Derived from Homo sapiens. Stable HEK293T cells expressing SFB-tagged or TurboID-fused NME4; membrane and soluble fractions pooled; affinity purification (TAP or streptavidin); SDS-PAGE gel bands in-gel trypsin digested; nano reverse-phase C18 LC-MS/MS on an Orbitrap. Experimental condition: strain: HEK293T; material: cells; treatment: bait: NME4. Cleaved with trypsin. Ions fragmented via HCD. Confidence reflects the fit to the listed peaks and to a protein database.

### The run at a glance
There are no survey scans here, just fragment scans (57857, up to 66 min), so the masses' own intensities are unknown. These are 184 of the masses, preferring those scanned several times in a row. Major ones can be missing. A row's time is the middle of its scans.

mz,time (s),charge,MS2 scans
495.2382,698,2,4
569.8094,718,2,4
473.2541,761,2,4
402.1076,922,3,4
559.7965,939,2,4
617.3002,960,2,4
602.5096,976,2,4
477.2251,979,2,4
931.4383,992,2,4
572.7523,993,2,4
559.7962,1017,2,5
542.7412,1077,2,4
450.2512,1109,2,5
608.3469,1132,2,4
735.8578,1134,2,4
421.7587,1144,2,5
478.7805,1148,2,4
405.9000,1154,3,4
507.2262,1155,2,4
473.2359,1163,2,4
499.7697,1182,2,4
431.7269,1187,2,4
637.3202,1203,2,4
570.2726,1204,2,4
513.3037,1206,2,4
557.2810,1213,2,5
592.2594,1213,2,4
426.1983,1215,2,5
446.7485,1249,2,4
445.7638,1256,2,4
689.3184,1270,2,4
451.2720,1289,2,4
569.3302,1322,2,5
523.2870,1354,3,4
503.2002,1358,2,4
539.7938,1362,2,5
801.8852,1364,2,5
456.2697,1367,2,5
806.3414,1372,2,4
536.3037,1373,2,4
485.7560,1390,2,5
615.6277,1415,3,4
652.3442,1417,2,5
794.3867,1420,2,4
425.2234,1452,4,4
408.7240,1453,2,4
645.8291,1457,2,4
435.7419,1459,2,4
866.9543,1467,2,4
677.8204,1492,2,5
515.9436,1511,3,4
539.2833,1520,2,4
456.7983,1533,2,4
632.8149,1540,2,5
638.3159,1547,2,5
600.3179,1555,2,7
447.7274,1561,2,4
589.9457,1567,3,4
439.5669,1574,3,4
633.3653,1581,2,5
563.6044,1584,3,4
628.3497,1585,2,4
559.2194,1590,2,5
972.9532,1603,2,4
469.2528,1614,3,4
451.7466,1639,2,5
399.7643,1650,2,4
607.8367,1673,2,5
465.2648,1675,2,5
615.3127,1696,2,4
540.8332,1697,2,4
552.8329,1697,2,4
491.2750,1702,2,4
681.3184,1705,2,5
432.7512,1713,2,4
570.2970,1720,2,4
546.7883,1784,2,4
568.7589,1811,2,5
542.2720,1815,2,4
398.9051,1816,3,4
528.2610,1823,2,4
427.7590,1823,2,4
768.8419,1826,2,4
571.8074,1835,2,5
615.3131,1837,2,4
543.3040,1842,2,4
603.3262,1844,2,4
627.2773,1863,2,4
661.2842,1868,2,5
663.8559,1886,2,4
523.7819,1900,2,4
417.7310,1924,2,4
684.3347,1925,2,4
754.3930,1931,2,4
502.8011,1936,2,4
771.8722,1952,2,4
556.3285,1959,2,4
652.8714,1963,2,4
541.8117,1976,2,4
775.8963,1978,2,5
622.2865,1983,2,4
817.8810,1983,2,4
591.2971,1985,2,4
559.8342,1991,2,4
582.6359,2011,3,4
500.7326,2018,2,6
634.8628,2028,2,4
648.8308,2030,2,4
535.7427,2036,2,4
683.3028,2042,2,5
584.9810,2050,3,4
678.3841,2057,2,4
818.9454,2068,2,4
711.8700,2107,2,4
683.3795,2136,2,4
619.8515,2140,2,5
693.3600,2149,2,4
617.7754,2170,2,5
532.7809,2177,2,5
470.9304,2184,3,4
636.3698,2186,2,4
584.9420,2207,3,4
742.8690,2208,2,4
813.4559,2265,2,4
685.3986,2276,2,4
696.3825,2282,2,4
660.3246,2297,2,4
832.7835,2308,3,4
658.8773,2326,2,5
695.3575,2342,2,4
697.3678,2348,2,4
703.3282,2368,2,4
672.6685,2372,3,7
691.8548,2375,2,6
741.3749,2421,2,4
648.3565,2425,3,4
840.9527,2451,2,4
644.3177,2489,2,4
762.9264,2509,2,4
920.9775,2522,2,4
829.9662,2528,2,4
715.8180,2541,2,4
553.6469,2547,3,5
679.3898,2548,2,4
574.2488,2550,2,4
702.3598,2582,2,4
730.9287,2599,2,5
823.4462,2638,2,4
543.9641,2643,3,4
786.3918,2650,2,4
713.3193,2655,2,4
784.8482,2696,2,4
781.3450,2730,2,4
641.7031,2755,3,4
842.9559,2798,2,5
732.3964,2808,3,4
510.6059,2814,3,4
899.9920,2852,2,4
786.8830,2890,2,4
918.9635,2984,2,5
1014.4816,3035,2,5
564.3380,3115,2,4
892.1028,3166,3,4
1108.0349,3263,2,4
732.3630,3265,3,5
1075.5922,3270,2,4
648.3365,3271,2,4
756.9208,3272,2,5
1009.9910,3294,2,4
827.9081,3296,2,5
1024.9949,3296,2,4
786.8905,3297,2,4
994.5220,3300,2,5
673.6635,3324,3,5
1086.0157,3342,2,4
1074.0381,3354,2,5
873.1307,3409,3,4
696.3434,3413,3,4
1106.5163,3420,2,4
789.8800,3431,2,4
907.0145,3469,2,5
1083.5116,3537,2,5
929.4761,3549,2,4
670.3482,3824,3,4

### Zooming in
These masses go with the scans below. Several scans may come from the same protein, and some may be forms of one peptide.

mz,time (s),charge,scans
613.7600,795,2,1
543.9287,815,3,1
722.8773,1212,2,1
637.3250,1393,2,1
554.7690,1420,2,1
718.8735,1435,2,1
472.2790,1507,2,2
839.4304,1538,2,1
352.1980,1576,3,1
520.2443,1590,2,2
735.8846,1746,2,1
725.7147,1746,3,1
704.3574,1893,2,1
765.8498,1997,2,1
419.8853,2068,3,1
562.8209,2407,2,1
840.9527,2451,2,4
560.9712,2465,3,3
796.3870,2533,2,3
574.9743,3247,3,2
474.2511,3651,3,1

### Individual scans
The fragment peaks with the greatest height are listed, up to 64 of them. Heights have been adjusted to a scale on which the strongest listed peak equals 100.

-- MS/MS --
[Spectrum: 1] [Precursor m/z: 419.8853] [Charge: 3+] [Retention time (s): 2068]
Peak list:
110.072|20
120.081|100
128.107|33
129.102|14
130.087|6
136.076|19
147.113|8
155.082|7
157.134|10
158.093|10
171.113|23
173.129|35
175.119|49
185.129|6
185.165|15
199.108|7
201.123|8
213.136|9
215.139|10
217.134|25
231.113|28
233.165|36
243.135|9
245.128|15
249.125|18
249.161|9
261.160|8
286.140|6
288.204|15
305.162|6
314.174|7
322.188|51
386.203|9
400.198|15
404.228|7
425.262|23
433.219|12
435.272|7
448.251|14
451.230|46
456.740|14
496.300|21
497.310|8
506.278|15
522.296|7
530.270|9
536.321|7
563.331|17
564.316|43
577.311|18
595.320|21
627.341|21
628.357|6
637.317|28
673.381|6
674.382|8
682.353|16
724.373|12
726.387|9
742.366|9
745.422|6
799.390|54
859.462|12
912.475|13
Matched peaks:
175.12  y1
288.20  y2
425.26  y3
213.14  y3++
496.30  y4
627.34  y5
314.17  y5++
742.37  y6
799.39  y7
400.20  y7++
912.48  y8
456.74  y8++
530.27  y9++
386.20  y10+++
199.11  b2
158.09  y1-NH3
171.11  a2
286.14  int LGD
322.19  int AHI
110.07  immonium H
120.08  immonium F
Assignment: TPFLGDMAHIR, almost certain

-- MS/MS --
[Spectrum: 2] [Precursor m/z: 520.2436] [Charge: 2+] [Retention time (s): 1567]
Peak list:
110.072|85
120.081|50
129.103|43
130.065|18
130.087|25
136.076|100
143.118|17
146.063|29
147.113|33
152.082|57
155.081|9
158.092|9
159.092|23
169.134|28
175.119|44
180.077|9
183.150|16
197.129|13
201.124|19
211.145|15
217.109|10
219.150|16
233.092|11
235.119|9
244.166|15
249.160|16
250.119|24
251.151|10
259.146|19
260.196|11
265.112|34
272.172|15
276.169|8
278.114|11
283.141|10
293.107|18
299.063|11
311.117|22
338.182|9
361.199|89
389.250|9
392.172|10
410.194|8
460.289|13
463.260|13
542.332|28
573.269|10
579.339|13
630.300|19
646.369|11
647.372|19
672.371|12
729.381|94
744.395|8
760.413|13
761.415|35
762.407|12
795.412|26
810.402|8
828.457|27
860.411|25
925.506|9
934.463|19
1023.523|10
Matched peaks:
175.12  y1
361.20  y2
630.30  y5
860.41  y7
180.08  b1
311.12  b2
158.09  y1-NH3
293.11  b2-H2O
392.17  b3-H2O
152.08  a1
110.07  immonium H
159.09  immonium W
Assignment: [Acetyl]-HMVGPDWR, highly likely

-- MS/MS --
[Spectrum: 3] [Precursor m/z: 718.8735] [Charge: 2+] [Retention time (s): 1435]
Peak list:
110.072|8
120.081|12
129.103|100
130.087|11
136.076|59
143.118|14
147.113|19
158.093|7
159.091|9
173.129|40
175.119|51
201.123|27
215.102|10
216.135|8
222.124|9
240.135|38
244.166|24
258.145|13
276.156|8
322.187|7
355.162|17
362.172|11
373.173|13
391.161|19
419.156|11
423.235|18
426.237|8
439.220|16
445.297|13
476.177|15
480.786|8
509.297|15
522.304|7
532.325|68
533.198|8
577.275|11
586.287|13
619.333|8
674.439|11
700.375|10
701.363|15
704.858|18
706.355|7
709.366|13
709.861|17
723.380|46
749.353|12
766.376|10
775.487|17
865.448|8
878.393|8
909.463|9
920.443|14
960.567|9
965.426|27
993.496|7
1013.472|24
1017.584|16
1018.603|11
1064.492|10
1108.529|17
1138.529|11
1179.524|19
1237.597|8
Matched peaks:
175.12  y1
522.30  y4
766.38  y6
865.45  y7
993.50  y8
1108.53  y9
201.12  b2
158.09  y1-NH3
749.35  y6-NH3
426.24  b4-H2O
173.13  a2
709.86  prec-H2O++
136.08  immonium Y
Assignment: ISKDQVEDYALR, almost certain
Further peaks fit a co-eluting peptide: EKDVSEYFYEK [z=2] - y1 147.11, b2 258.15, y2 276.16, b3 373.17, y3 439.22, y4 586.29, y6 878.39, y7 965.43, y8 1064.49, y9 1179.52

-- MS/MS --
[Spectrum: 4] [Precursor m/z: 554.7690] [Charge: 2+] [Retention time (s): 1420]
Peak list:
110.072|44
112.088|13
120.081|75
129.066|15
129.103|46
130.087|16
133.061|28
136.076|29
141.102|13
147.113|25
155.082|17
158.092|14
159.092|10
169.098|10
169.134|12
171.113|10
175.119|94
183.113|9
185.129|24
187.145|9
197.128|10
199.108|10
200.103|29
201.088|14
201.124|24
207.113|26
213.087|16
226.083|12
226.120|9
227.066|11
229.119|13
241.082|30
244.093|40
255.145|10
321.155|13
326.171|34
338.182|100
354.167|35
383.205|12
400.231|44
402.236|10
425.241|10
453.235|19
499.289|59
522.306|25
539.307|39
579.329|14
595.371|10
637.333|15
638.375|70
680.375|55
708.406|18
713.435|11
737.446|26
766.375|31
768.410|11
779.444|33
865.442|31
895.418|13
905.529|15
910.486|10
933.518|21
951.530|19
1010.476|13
Compared with scan 3, the neutral mass is about 328.21 Da lighter. Shared peaks include that scan's y1, y4, y6 and y7.
Matched peaks:
175.12  y1
522.31  y4
637.33  y5
766.38  y6
865.44  y7
244.09  b2
158.09  y1-NH3
226.08  b2-H2O
227.07  b2-NH3
112.09  immonium R-NH3
136.08  immonium Y
Assignment: DQVEDYALR, almost certain
Further peaks fit a co-eluting peptide: GAAMVTAVAYR [z=2] - b2 129.07, b3 200.10, y2 338.18, y5 579.33, y6 680.38, y7 779.44, y8 910.49

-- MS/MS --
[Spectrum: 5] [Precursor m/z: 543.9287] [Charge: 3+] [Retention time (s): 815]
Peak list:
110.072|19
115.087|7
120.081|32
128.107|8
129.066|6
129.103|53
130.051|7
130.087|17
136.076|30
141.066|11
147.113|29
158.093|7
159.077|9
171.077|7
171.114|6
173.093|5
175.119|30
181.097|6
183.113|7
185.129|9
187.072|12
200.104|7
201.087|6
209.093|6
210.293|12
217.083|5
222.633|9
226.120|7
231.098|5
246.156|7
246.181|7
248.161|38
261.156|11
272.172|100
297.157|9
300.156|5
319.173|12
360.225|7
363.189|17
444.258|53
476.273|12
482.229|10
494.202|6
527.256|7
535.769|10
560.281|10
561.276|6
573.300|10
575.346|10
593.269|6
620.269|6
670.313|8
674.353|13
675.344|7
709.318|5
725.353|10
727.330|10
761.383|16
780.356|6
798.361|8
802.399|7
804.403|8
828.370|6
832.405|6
Matched peaks:
175.12  y1
444.26  y4
222.63  y4++
573.30  y5
674.35  y6
761.38  y7
527.26  b5
727.33  b7
798.36  b8
158.09  y1-NH3
209.09  b2-H2O
709.32  b7-H2O
780.36  b8-H2O
297.16  int PAQ
Assignment: EPAQTEAAASTEPATR, almost certain

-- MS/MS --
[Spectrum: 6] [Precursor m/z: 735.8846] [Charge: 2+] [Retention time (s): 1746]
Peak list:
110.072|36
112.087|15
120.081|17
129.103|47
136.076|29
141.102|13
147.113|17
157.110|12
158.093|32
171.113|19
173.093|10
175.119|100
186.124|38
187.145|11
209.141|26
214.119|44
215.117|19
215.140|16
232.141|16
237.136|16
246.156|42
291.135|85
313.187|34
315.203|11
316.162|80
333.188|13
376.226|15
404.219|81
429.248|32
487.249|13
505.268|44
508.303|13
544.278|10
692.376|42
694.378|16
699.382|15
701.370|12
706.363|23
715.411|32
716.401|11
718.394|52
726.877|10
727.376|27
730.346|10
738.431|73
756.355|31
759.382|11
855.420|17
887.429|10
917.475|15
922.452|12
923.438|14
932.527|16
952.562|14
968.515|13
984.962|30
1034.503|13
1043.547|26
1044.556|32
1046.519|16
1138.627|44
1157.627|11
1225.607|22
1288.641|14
Matched peaks:
175.12  y1
246.16  y2
715.41  y6
917.48  y8
1046.52  y9
1288.64  y11
756.36  b6
855.42  b7
968.52  b8
1225.61  b10
157.11  y1-H2O
158.09  y1-NH3
726.88  prec-H2O++
727.38  prec-NH3++
112.09  immonium R-NH3
Assignment: [Delta:H(2)C(2)]-RLEESDVLQEAR, more likely than not

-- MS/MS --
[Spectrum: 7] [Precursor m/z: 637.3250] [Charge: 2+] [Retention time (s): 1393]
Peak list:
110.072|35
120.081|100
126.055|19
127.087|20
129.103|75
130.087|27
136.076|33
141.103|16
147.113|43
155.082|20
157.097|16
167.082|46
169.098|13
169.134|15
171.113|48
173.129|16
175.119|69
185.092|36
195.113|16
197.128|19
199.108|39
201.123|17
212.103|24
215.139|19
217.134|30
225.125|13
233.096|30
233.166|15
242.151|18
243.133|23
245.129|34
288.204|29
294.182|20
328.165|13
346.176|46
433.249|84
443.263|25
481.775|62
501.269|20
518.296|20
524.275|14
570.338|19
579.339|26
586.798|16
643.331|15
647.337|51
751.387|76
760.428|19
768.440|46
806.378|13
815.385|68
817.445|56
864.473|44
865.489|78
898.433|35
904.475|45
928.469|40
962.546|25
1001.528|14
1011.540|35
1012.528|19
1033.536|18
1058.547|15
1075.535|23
Compared with scan 1, this peptide measures about 16.00 Da heavier. The peaks in common include that scan's b2, y1 and y2. Moved by the same mass: scan 1's y5 to 643.33, y7 to 815.39, y8 to 928.47.
Matched peaks:
175.12  y1
288.20  y2
643.33  y5
815.39  y7
928.47  y8
1075.54  y9
586.80  y10++
199.11  b2
346.18  b3
579.34  y5-CH4SO
751.39  y7-CH4SO
864.47  y8-CH4SO
1011.54  y9-CH4SO
328.17  b3-H2O
171.11  a2
110.07  immonium H
120.08  immonium F
Assignment: TPFLGDM[Oxidation]AHIR, almost certain

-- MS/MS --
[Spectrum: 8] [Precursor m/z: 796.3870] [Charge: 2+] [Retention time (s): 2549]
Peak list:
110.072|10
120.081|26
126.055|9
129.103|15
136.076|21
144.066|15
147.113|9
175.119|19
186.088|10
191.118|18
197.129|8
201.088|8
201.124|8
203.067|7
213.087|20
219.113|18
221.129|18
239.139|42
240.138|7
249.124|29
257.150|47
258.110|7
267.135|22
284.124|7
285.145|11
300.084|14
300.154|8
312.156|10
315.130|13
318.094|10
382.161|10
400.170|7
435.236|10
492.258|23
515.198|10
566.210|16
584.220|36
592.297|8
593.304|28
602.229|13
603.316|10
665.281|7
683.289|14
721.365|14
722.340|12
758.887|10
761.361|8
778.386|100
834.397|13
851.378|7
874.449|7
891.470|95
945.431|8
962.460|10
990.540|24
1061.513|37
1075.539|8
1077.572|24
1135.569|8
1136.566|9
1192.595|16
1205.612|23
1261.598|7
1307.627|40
Matched peaks:
175.12  y1
435.24  y3
492.26  y4
593.30  y5
721.37  y6
778.39  y7
891.47  y8
990.54  y9
1077.57  y10
1192.60  y11
1307.63  y12
285.15  b2
400.17  b3
515.20  b4
602.23  b5
761.36  y7-NH3
874.45  y8-NH3
267.14  b2-H2O
382.16  b3-H2O
584.22  b5-H2O
683.29  b6-H2O
144.07  a1
257.15  a2
186.09  int GQ
203.07  int DS
300.08  int DDS-H2O
318.09  int DDS
136.08  immonium Y
Assignment: [Acetyl]-EIDDSVLGQTGPYR, more likely than not

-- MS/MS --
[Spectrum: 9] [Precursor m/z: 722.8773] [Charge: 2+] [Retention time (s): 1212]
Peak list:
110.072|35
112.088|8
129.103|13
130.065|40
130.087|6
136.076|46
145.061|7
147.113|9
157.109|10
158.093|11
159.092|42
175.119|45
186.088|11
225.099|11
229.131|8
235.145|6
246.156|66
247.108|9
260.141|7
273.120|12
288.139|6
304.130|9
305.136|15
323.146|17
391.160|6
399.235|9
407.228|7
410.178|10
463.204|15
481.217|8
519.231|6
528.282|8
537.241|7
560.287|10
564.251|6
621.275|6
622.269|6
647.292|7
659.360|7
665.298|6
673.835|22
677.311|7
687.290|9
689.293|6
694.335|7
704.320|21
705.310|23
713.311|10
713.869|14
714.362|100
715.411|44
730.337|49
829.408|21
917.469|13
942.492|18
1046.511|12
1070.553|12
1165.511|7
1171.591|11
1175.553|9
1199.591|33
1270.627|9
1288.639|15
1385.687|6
Matched peaks:
175.12  y1
246.16  y2
715.41  y6
917.47  y8
1046.51  y9
1175.55  y10
1288.64  y11
399.24  b3
528.28  b4
730.34  b6
829.41  b7
942.49  b8
1070.55  b9
1199.59  b10
1270.63  b11
157.11  y1-H2O
158.09  y1-NH3
229.13  y2-NH3
713.31  b6-NH3
1171.59  a10
713.87  prec-H2O++
714.36  prec-NH3++
112.09  immonium R-NH3
Assignment: RLEESDVLQEAR, almost certain

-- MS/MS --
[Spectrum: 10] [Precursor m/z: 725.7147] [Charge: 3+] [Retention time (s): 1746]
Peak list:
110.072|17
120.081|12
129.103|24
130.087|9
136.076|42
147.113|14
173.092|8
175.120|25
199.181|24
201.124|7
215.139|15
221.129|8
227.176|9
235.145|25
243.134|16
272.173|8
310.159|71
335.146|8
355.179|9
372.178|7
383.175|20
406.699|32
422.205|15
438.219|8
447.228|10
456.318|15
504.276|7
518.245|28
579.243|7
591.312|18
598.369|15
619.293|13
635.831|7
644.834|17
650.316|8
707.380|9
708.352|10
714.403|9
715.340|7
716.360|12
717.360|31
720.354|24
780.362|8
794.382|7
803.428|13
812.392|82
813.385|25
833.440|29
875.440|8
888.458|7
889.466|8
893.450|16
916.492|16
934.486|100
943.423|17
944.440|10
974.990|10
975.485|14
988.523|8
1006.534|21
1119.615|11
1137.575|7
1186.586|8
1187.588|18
Matched peaks:
147.11  y1
715.34  y7
812.39  y8
406.70  y8++
974.99  y20++
227.18  b2
1006.53  b11
1119.62  b12
129.10  y1-H2O
130.09  y1-NH3
794.38  y8-H2O
988.52  b11-H2O
199.18  a2
110.07  immonium H
975.49  y20++ iso1
Assignment: LLPAGHSVSGSLLMPGHEASSK, highly likely

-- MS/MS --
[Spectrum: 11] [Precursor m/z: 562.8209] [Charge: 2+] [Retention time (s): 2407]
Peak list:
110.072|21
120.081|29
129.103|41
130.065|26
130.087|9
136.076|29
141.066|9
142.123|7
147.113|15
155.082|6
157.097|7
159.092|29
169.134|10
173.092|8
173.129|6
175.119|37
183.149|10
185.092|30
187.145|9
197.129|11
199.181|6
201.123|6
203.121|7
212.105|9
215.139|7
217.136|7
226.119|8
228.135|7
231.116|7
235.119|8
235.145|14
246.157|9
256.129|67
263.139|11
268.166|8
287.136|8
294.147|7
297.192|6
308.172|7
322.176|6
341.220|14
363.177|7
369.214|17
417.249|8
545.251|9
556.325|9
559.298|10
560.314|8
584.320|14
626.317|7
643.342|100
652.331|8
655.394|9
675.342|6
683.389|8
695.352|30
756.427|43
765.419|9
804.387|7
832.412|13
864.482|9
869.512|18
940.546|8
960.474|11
Matched peaks:
175.12  y1
417.25  y3
643.34  y5
322.18  y5++
756.43  y6
869.51  y7
940.55  y8
185.09  b2
256.13  b3
369.21  b4
287.14  y2-NH3
626.32  y5-NH3
157.10  a2
228.14  a3
341.22  a4
Assignment: [Delta:H(2)C(2)]-TGAIIPELER, highly likely

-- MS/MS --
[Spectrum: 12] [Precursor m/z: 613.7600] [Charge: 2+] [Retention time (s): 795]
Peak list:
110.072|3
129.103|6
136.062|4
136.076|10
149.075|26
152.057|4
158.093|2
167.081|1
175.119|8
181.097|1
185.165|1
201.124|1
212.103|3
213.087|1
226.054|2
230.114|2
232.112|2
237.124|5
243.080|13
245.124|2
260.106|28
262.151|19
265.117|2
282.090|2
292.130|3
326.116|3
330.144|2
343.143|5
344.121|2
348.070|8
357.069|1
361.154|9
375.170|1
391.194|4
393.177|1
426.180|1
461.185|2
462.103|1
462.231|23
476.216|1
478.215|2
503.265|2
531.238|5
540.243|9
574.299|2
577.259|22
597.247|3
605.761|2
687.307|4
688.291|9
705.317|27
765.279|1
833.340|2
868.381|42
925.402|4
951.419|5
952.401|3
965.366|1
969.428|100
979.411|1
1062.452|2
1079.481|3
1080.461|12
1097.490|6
Matched peaks: no assignments
Assignment: no confident match

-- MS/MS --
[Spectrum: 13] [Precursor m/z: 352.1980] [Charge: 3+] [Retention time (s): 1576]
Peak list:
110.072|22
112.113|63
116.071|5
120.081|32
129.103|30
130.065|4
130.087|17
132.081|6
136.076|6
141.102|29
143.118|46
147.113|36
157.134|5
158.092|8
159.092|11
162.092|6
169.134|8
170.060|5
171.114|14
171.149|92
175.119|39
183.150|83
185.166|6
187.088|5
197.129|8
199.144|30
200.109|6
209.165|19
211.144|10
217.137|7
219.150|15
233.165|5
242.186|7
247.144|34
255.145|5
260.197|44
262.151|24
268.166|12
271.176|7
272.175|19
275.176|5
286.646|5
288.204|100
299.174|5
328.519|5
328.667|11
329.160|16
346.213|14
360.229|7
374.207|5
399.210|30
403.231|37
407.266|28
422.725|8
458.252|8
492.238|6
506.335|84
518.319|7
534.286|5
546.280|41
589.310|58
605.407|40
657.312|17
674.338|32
Matched peaks:
175.12  y1
262.15  y2
399.21  y3
200.11  y3++
546.28  y4
674.34  y5
422.73  y7++
211.14  b2
268.17  b3
158.09  y1-NH3
657.31  y5-NH3
328.67  y5-H2O++
329.16  y5-NH3++
183.15  a2
110.07  immonium H
120.08  immonium F
Assignment: [Delta:H(2)C(2)]-ALGLQFHSR, more likely than not

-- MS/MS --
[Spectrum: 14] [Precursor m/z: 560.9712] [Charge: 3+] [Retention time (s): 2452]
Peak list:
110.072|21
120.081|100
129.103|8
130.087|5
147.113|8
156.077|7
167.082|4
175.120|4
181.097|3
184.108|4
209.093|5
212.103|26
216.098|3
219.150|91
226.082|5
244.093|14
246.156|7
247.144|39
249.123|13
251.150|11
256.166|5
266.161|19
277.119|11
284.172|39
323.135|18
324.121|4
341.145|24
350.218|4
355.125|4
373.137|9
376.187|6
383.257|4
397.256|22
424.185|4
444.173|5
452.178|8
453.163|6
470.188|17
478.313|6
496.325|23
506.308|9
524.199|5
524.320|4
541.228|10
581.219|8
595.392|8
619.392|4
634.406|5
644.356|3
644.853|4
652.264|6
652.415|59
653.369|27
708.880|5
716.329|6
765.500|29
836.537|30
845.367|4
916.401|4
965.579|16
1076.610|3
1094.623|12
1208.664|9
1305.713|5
Matched peaks:
147.11  y1
284.17  y2
397.26  y3
496.33  y4
595.39  y5
652.42  y6
765.50  y7
383.26  y7++
836.54  y8
965.58  y9
1094.62  y10
1208.66  y11
1305.71  y12
247.14  b2
376.19  b3
716.33  b6
845.37  b7
916.40  b8
129.10  y1-H2O
130.09  y1-NH3
266.16  y2-H2O
478.31  y4-H2O
1076.61  y10-H2O
644.36  y12-H2O++
644.85  y12-NH3++
708.88  y13-H2O++
219.15  a2
184.11  int PN-CO
212.10  int PN
216.10  int NE-CO
226.08  int NE-H2O
244.09  int NE
249.12  int FE-CO
251.15  int LH
256.17  int GVV
277.12  int FE
323.14  int EPN-H2O
341.15  int EPN
350.22  int VLH
355.13  int NEE-H2O
373.14  int NEE
444.17  int NEEA
470.19  int EPNE
541.23  int PNEEA
110.07  immonium H
120.08  immonium F
Assignment: VFEPNEEALGVVLHK, almost certain

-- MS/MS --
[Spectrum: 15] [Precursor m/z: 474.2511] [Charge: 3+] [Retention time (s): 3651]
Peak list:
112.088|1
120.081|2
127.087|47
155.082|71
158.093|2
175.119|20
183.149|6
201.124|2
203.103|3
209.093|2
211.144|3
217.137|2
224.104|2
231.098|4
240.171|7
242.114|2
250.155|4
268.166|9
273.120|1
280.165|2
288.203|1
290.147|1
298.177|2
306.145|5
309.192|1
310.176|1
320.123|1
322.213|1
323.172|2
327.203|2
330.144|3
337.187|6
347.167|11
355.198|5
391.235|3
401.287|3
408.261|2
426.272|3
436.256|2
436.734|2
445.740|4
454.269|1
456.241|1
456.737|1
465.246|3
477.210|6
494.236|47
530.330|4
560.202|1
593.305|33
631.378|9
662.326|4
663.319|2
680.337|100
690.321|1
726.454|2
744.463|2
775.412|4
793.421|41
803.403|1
Matched peaks:
175.12  y1
288.20  y2
401.29  y3
530.33  y4
631.38  y5
744.46  y6
231.10  b2
158.09  y1-NH3
726.45  y6-H2O
560.20  b5-H2O
203.10  a2
112.09  immonium R-NH3
Assignment: TEMSEVLTEILR, highly likely

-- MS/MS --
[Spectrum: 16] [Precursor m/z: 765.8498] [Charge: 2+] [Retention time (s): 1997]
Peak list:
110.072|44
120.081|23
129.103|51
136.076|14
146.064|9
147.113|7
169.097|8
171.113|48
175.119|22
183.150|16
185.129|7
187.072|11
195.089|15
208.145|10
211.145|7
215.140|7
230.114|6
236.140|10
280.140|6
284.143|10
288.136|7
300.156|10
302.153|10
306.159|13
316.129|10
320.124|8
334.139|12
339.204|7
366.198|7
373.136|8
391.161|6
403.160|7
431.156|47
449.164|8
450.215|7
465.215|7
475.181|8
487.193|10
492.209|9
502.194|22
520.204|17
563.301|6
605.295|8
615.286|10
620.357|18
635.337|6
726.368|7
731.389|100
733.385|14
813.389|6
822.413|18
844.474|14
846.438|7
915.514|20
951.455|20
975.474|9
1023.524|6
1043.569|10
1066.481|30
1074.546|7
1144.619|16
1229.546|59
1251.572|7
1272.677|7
Matched peaks:
175.12  y1
620.36  y5
822.41  y7
951.46  y8
1066.48  y9
1229.55  y10
302.15  b2
465.22  b3
284.14  b2-H2O
146.06  a1
120.08  immonium F
136.08  immonium Y
Assignment: [Delta:H(2)C(2)]-M[Oxidation]KYDESDNAFIR, more likely than not

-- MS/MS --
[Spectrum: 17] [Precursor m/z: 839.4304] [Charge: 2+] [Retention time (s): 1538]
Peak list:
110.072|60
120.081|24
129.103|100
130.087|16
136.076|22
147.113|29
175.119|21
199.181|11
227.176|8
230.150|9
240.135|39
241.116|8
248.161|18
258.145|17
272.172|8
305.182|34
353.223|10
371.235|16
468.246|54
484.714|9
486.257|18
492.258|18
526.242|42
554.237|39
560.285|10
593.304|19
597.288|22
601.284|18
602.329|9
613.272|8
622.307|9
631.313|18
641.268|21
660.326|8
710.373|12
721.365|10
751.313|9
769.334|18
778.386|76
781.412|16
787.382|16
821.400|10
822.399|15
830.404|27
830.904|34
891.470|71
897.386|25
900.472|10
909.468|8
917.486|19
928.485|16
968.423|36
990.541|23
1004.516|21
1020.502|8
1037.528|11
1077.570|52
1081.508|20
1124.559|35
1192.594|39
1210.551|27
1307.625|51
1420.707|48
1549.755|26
Matched peaks:
175.12  y1
492.26  y4
593.30  y5
721.37  y6
778.39  y7
891.47  y8
990.54  y9
1077.57  y10
1192.59  y11
1307.63  y12
1420.71  y13
1549.76  y14
258.15  b2
486.26  b4
601.28  b5
787.38  b7
900.47  b8
622.31  b12++
240.14  b2-H2O
241.12  b2-NH3
468.25  b4-H2O
230.15  a2
136.08  immonium Y
Assignment: KEIDDSVLGQTGPYR, almost certain

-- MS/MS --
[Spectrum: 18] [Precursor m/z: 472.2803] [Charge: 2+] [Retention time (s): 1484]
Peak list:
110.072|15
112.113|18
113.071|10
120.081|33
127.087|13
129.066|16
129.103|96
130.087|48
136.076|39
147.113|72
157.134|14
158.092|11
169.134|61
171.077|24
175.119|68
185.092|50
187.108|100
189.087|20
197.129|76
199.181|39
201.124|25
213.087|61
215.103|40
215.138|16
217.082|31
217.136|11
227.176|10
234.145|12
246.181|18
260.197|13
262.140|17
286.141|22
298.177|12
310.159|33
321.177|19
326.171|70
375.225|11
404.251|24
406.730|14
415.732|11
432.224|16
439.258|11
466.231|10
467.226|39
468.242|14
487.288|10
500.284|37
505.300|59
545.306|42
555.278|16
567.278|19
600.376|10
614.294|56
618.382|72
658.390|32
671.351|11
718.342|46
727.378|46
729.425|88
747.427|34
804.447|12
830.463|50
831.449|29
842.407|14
Matched peaks:
147.11  y1
246.18  y2
404.25  y4
505.30  y5
618.38  y6
747.43  y7
804.45  y8
197.13  b2
326.17  b3
439.26  b4
129.10  y1-H2O
130.09  y1-NH3
487.29  y5-H2O
600.38  y6-H2O
112.11  a1
169.13  a2
298.18  a3
Assignment: [Delta:H(2)C(2)]-LGELTGTVK, highly likely

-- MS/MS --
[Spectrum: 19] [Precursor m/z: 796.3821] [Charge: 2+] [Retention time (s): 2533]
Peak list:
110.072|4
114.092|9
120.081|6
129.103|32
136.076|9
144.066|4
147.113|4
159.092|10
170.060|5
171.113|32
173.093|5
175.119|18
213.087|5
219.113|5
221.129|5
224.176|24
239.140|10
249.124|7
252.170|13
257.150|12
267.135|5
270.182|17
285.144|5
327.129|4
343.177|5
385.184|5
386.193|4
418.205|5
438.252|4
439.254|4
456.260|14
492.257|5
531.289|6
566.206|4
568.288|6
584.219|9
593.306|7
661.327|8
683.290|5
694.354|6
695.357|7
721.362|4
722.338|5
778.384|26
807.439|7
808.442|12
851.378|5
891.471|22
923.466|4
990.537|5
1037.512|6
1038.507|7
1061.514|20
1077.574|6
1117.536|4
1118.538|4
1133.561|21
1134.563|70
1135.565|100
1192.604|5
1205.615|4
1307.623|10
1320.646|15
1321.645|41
Relative to scan 17, this peptide measures about 86.10 Da lighter. Recurring here: scan 17's y5, y6, y7, y8, y9, y10, y11 and y12.
Matched peaks:
175.12  y1
492.26  y4
593.31  y5
721.36  y6
778.38  y7
891.47  y8
990.54  y9
1077.57  y10
1192.60  y11
1307.62  y12
285.14  b2
418.21  y3-NH3
267.14  b2-H2O
584.22  b5-H2O
683.29  b6-H2O
144.07  a1
257.15  a2
270.18  int VLG
136.08  immonium Y
Assignment: [Acetyl]-EIDDSVLGQTGPYR, more likely than not

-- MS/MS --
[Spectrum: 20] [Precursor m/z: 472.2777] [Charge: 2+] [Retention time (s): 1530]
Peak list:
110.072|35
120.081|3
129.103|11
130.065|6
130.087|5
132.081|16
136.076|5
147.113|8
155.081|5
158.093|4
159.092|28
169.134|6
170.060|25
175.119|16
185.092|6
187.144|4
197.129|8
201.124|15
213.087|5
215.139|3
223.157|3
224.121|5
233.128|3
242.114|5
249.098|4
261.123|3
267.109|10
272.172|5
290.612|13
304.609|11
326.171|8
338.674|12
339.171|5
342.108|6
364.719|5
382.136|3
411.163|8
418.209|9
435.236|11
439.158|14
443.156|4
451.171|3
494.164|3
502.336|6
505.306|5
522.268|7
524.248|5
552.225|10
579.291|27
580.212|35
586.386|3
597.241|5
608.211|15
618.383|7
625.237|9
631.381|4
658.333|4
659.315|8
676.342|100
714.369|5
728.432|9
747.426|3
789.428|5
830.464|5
Matched peaks:
147.11  y1
618.38  y6
747.43  y7
197.13  b2
326.17  b3
129.10  y1-H2O
130.09  y1-NH3
169.13  a2
Assignment: [Delta:H(2)C(2)]-LGELTGTVK, less likely

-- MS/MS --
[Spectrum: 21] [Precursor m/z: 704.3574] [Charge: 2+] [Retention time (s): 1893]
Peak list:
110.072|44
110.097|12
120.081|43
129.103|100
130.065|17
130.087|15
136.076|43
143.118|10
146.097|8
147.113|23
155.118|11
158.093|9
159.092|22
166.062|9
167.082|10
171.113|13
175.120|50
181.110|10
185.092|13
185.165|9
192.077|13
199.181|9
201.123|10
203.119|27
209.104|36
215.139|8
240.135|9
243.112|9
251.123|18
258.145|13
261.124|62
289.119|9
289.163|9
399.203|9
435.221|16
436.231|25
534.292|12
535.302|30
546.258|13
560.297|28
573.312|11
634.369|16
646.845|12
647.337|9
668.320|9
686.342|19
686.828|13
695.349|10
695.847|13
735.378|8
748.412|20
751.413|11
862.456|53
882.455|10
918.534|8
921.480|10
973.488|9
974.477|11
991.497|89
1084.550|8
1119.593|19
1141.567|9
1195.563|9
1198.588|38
Matched peaks:
175.12  y1
289.16  y2
436.23  y3
535.30  y4
634.37  y5
748.41  y6
862.46  y7
991.50  y8
1119.59  y9
560.30  y9++
289.12  b2
546.26  b4
158.09  y1-NH3
973.49  y8-H2O
974.48  y8-NH3
399.20  b3-H2O
261.12  a2
695.35  prec-H2O++
695.85  prec-NH3++
240.14  int KE-H2O
258.15  int KE
120.08  immonium F
Assignment: [Delta:H(2)C(2)]-DFKENNVVFNR, more likely than not

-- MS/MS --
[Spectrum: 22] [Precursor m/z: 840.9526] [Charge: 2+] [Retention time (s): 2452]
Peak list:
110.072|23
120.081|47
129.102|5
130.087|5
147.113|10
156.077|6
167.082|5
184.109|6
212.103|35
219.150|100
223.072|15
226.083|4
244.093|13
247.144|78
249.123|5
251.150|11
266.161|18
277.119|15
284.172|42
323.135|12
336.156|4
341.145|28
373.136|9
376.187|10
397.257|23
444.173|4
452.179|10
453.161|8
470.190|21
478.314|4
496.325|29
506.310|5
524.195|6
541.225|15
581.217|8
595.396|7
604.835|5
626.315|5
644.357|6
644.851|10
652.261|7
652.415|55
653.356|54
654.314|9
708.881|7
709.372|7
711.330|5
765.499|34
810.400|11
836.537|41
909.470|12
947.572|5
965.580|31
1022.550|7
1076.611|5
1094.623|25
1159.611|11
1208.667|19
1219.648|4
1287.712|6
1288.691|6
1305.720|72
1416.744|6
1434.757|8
The same neutral mass as scan 14, in a different charge state and at about the same time. The peaks in common include scan 14's y5, y6, y7, y8, y9, y10, y11 and y12.
Matched peaks:
147.11  y1
284.17  y2
397.26  y3
496.33  y4
595.40  y5
652.42  y6
765.50  y7
836.54  y8
965.58  y9
1094.62  y10
1208.67  y11
604.84  y11++
1305.72  y12
653.36  y12++
1434.76  y13
247.14  b2
376.19  b3
129.10  y1-H2O
130.09  y1-NH3
266.16  y2-H2O
478.31  y4-H2O
947.57  y9-H2O
1076.61  y10-H2O
1287.71  y12-H2O
1288.69  y12-NH3
644.36  y12-H2O++
644.85  y12-NH3++
1416.74  y13-H2O
708.88  y13-H2O++
709.37  y13-NH3++
219.15  a2
184.11  int PN-CO
212.10  int PN
226.08  int NE-H2O
244.09  int NE
249.12  int FE-CO
251.15  int LH
277.12  int FE
323.14  int EPN-H2O
341.15  int EPN
373.14  int NEE
444.17  int NEEA
470.19  int EPNE
541.23  int PNEEA
654.31  int PNEEAL
110.07  immonium H
120.08  immonium F
Assignment: VFEPNEEALGVVLHK, almost certain

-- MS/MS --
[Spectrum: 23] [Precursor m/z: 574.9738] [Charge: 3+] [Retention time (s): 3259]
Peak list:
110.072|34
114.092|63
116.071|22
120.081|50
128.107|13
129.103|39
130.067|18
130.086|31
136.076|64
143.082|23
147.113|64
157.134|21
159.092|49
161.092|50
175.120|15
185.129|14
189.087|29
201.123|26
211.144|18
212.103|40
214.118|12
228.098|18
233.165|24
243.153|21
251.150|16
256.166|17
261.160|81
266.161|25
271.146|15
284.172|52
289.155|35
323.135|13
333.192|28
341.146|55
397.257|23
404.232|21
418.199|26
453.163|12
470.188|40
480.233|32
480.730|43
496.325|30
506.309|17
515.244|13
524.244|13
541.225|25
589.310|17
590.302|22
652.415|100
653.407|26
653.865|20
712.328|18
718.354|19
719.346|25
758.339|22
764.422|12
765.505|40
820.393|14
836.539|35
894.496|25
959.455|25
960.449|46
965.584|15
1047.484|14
Compared with scan 14, this peptide measures about 42.01 Da heavier. Recurring here: scan 14's y1, y2, y3, y4, y6, y7, y8 and y9. Shifted by that mass: that scan's b2 to 289.16, b3 to 418.20, b6 to 758.34.
Matched peaks:
147.11  y1
284.17  y2
397.26  y3
496.33  y4
652.42  y6
765.51  y7
836.54  y8
965.58  y9
289.16  b2
418.20  b3
515.24  b4
758.34  b6
129.10  y1-H2O
130.09  y1-NH3
266.16  y2-H2O
271.15  b2-H2O
114.09  a1
261.16  a2
256.17  int GVV
323.14  int EPN-H2O
341.15  int EPN
470.19  int EPNE
541.23  int PNEEA
110.07  immonium H
120.08  immonium F
Assignment: [Acetyl]-VFEPNEEALGVVLHK, highly likely

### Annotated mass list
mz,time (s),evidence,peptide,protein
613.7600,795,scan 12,no label,-
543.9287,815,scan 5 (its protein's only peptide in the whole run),EPAQTEAAASTEPATR,DDX51 (rests on one peptide)
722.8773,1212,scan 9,RLEESDVLQEAR,TIMM44
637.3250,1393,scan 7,TPFLGDM[Oxidation]AHIR,NT5DC2
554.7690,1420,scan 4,DQVEDYALR,MTR
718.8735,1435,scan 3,ISKDQVEDYALR,MTR
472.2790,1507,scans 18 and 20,[Delta:H(2)C(2)]-LGELTGTVK,TIMM44
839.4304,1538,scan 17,KEIDDSVLGQTGPYR,TIMM44
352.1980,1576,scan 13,[Delta:H(2)C(2)]-ALGLQFHSR (uncertain),"TIMM44, if the peptide is right"
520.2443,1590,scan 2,[Acetyl]-HMVGPDWR,NT5DC2
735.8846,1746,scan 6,[Delta:H(2)C(2)]-RLEESDVLQEAR (uncertain),"TIMM44, if the peptide is right"
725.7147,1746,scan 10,LLPAGHSVSGSLLMPGHEASSK,NGRN
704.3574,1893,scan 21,[Delta:H(2)C(2)]-DFKENNVVFNR (uncertain),"TIMM44, if the peptide is right"
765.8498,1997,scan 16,[Delta:H(2)C(2)]-M[Oxidation]KYDESDNAFIR (uncertain),"TIMM44, if the peptide is right"
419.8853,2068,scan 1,TPFLGDMAHIR,NT5DC2
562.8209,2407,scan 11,[Delta:H(2)C(2)]-TGAIIPELER,NT5DC2
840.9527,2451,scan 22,VFEPNEEALGVVLHK,TIMM44
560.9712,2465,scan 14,VFEPNEEALGVVLHK,TIMM44
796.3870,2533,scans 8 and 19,[Acetyl]-EIDDSVLGQTGPYR (uncertain),"TIMM44, if the peptide is right"
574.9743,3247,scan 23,[Acetyl]-VFEPNEEALGVVLHK,TIMM44
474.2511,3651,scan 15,TEMSEVLTEILR,TIMM44

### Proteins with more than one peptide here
- Scans 1, 2, 7 and 11: 3 peptides of 5'-nucleotidase domain-containing protein 2 (NT5DC2, Q9H857). These scans cover residues 281-288, 375-384 and 510-520 of its 520 residues.
- Scans 3 and 4: 2 peptides of Methionine synthase (MTR, Q99707). These scans cover residues 1233-1244 of its 1265 residues.
- Scans 9, 14, 15, 17, 18, 22 and 23: 5 peptides of Mitochondrial import inner membrane translocase subunit TIM44 (TIMM44, O43615). These scans cover residues 90-101, 122-130, 188-202, 223-237 and 294-305 of its 452 residues. Scans 6, 8, 13, 16, 19, 20 and 21 may belong here too.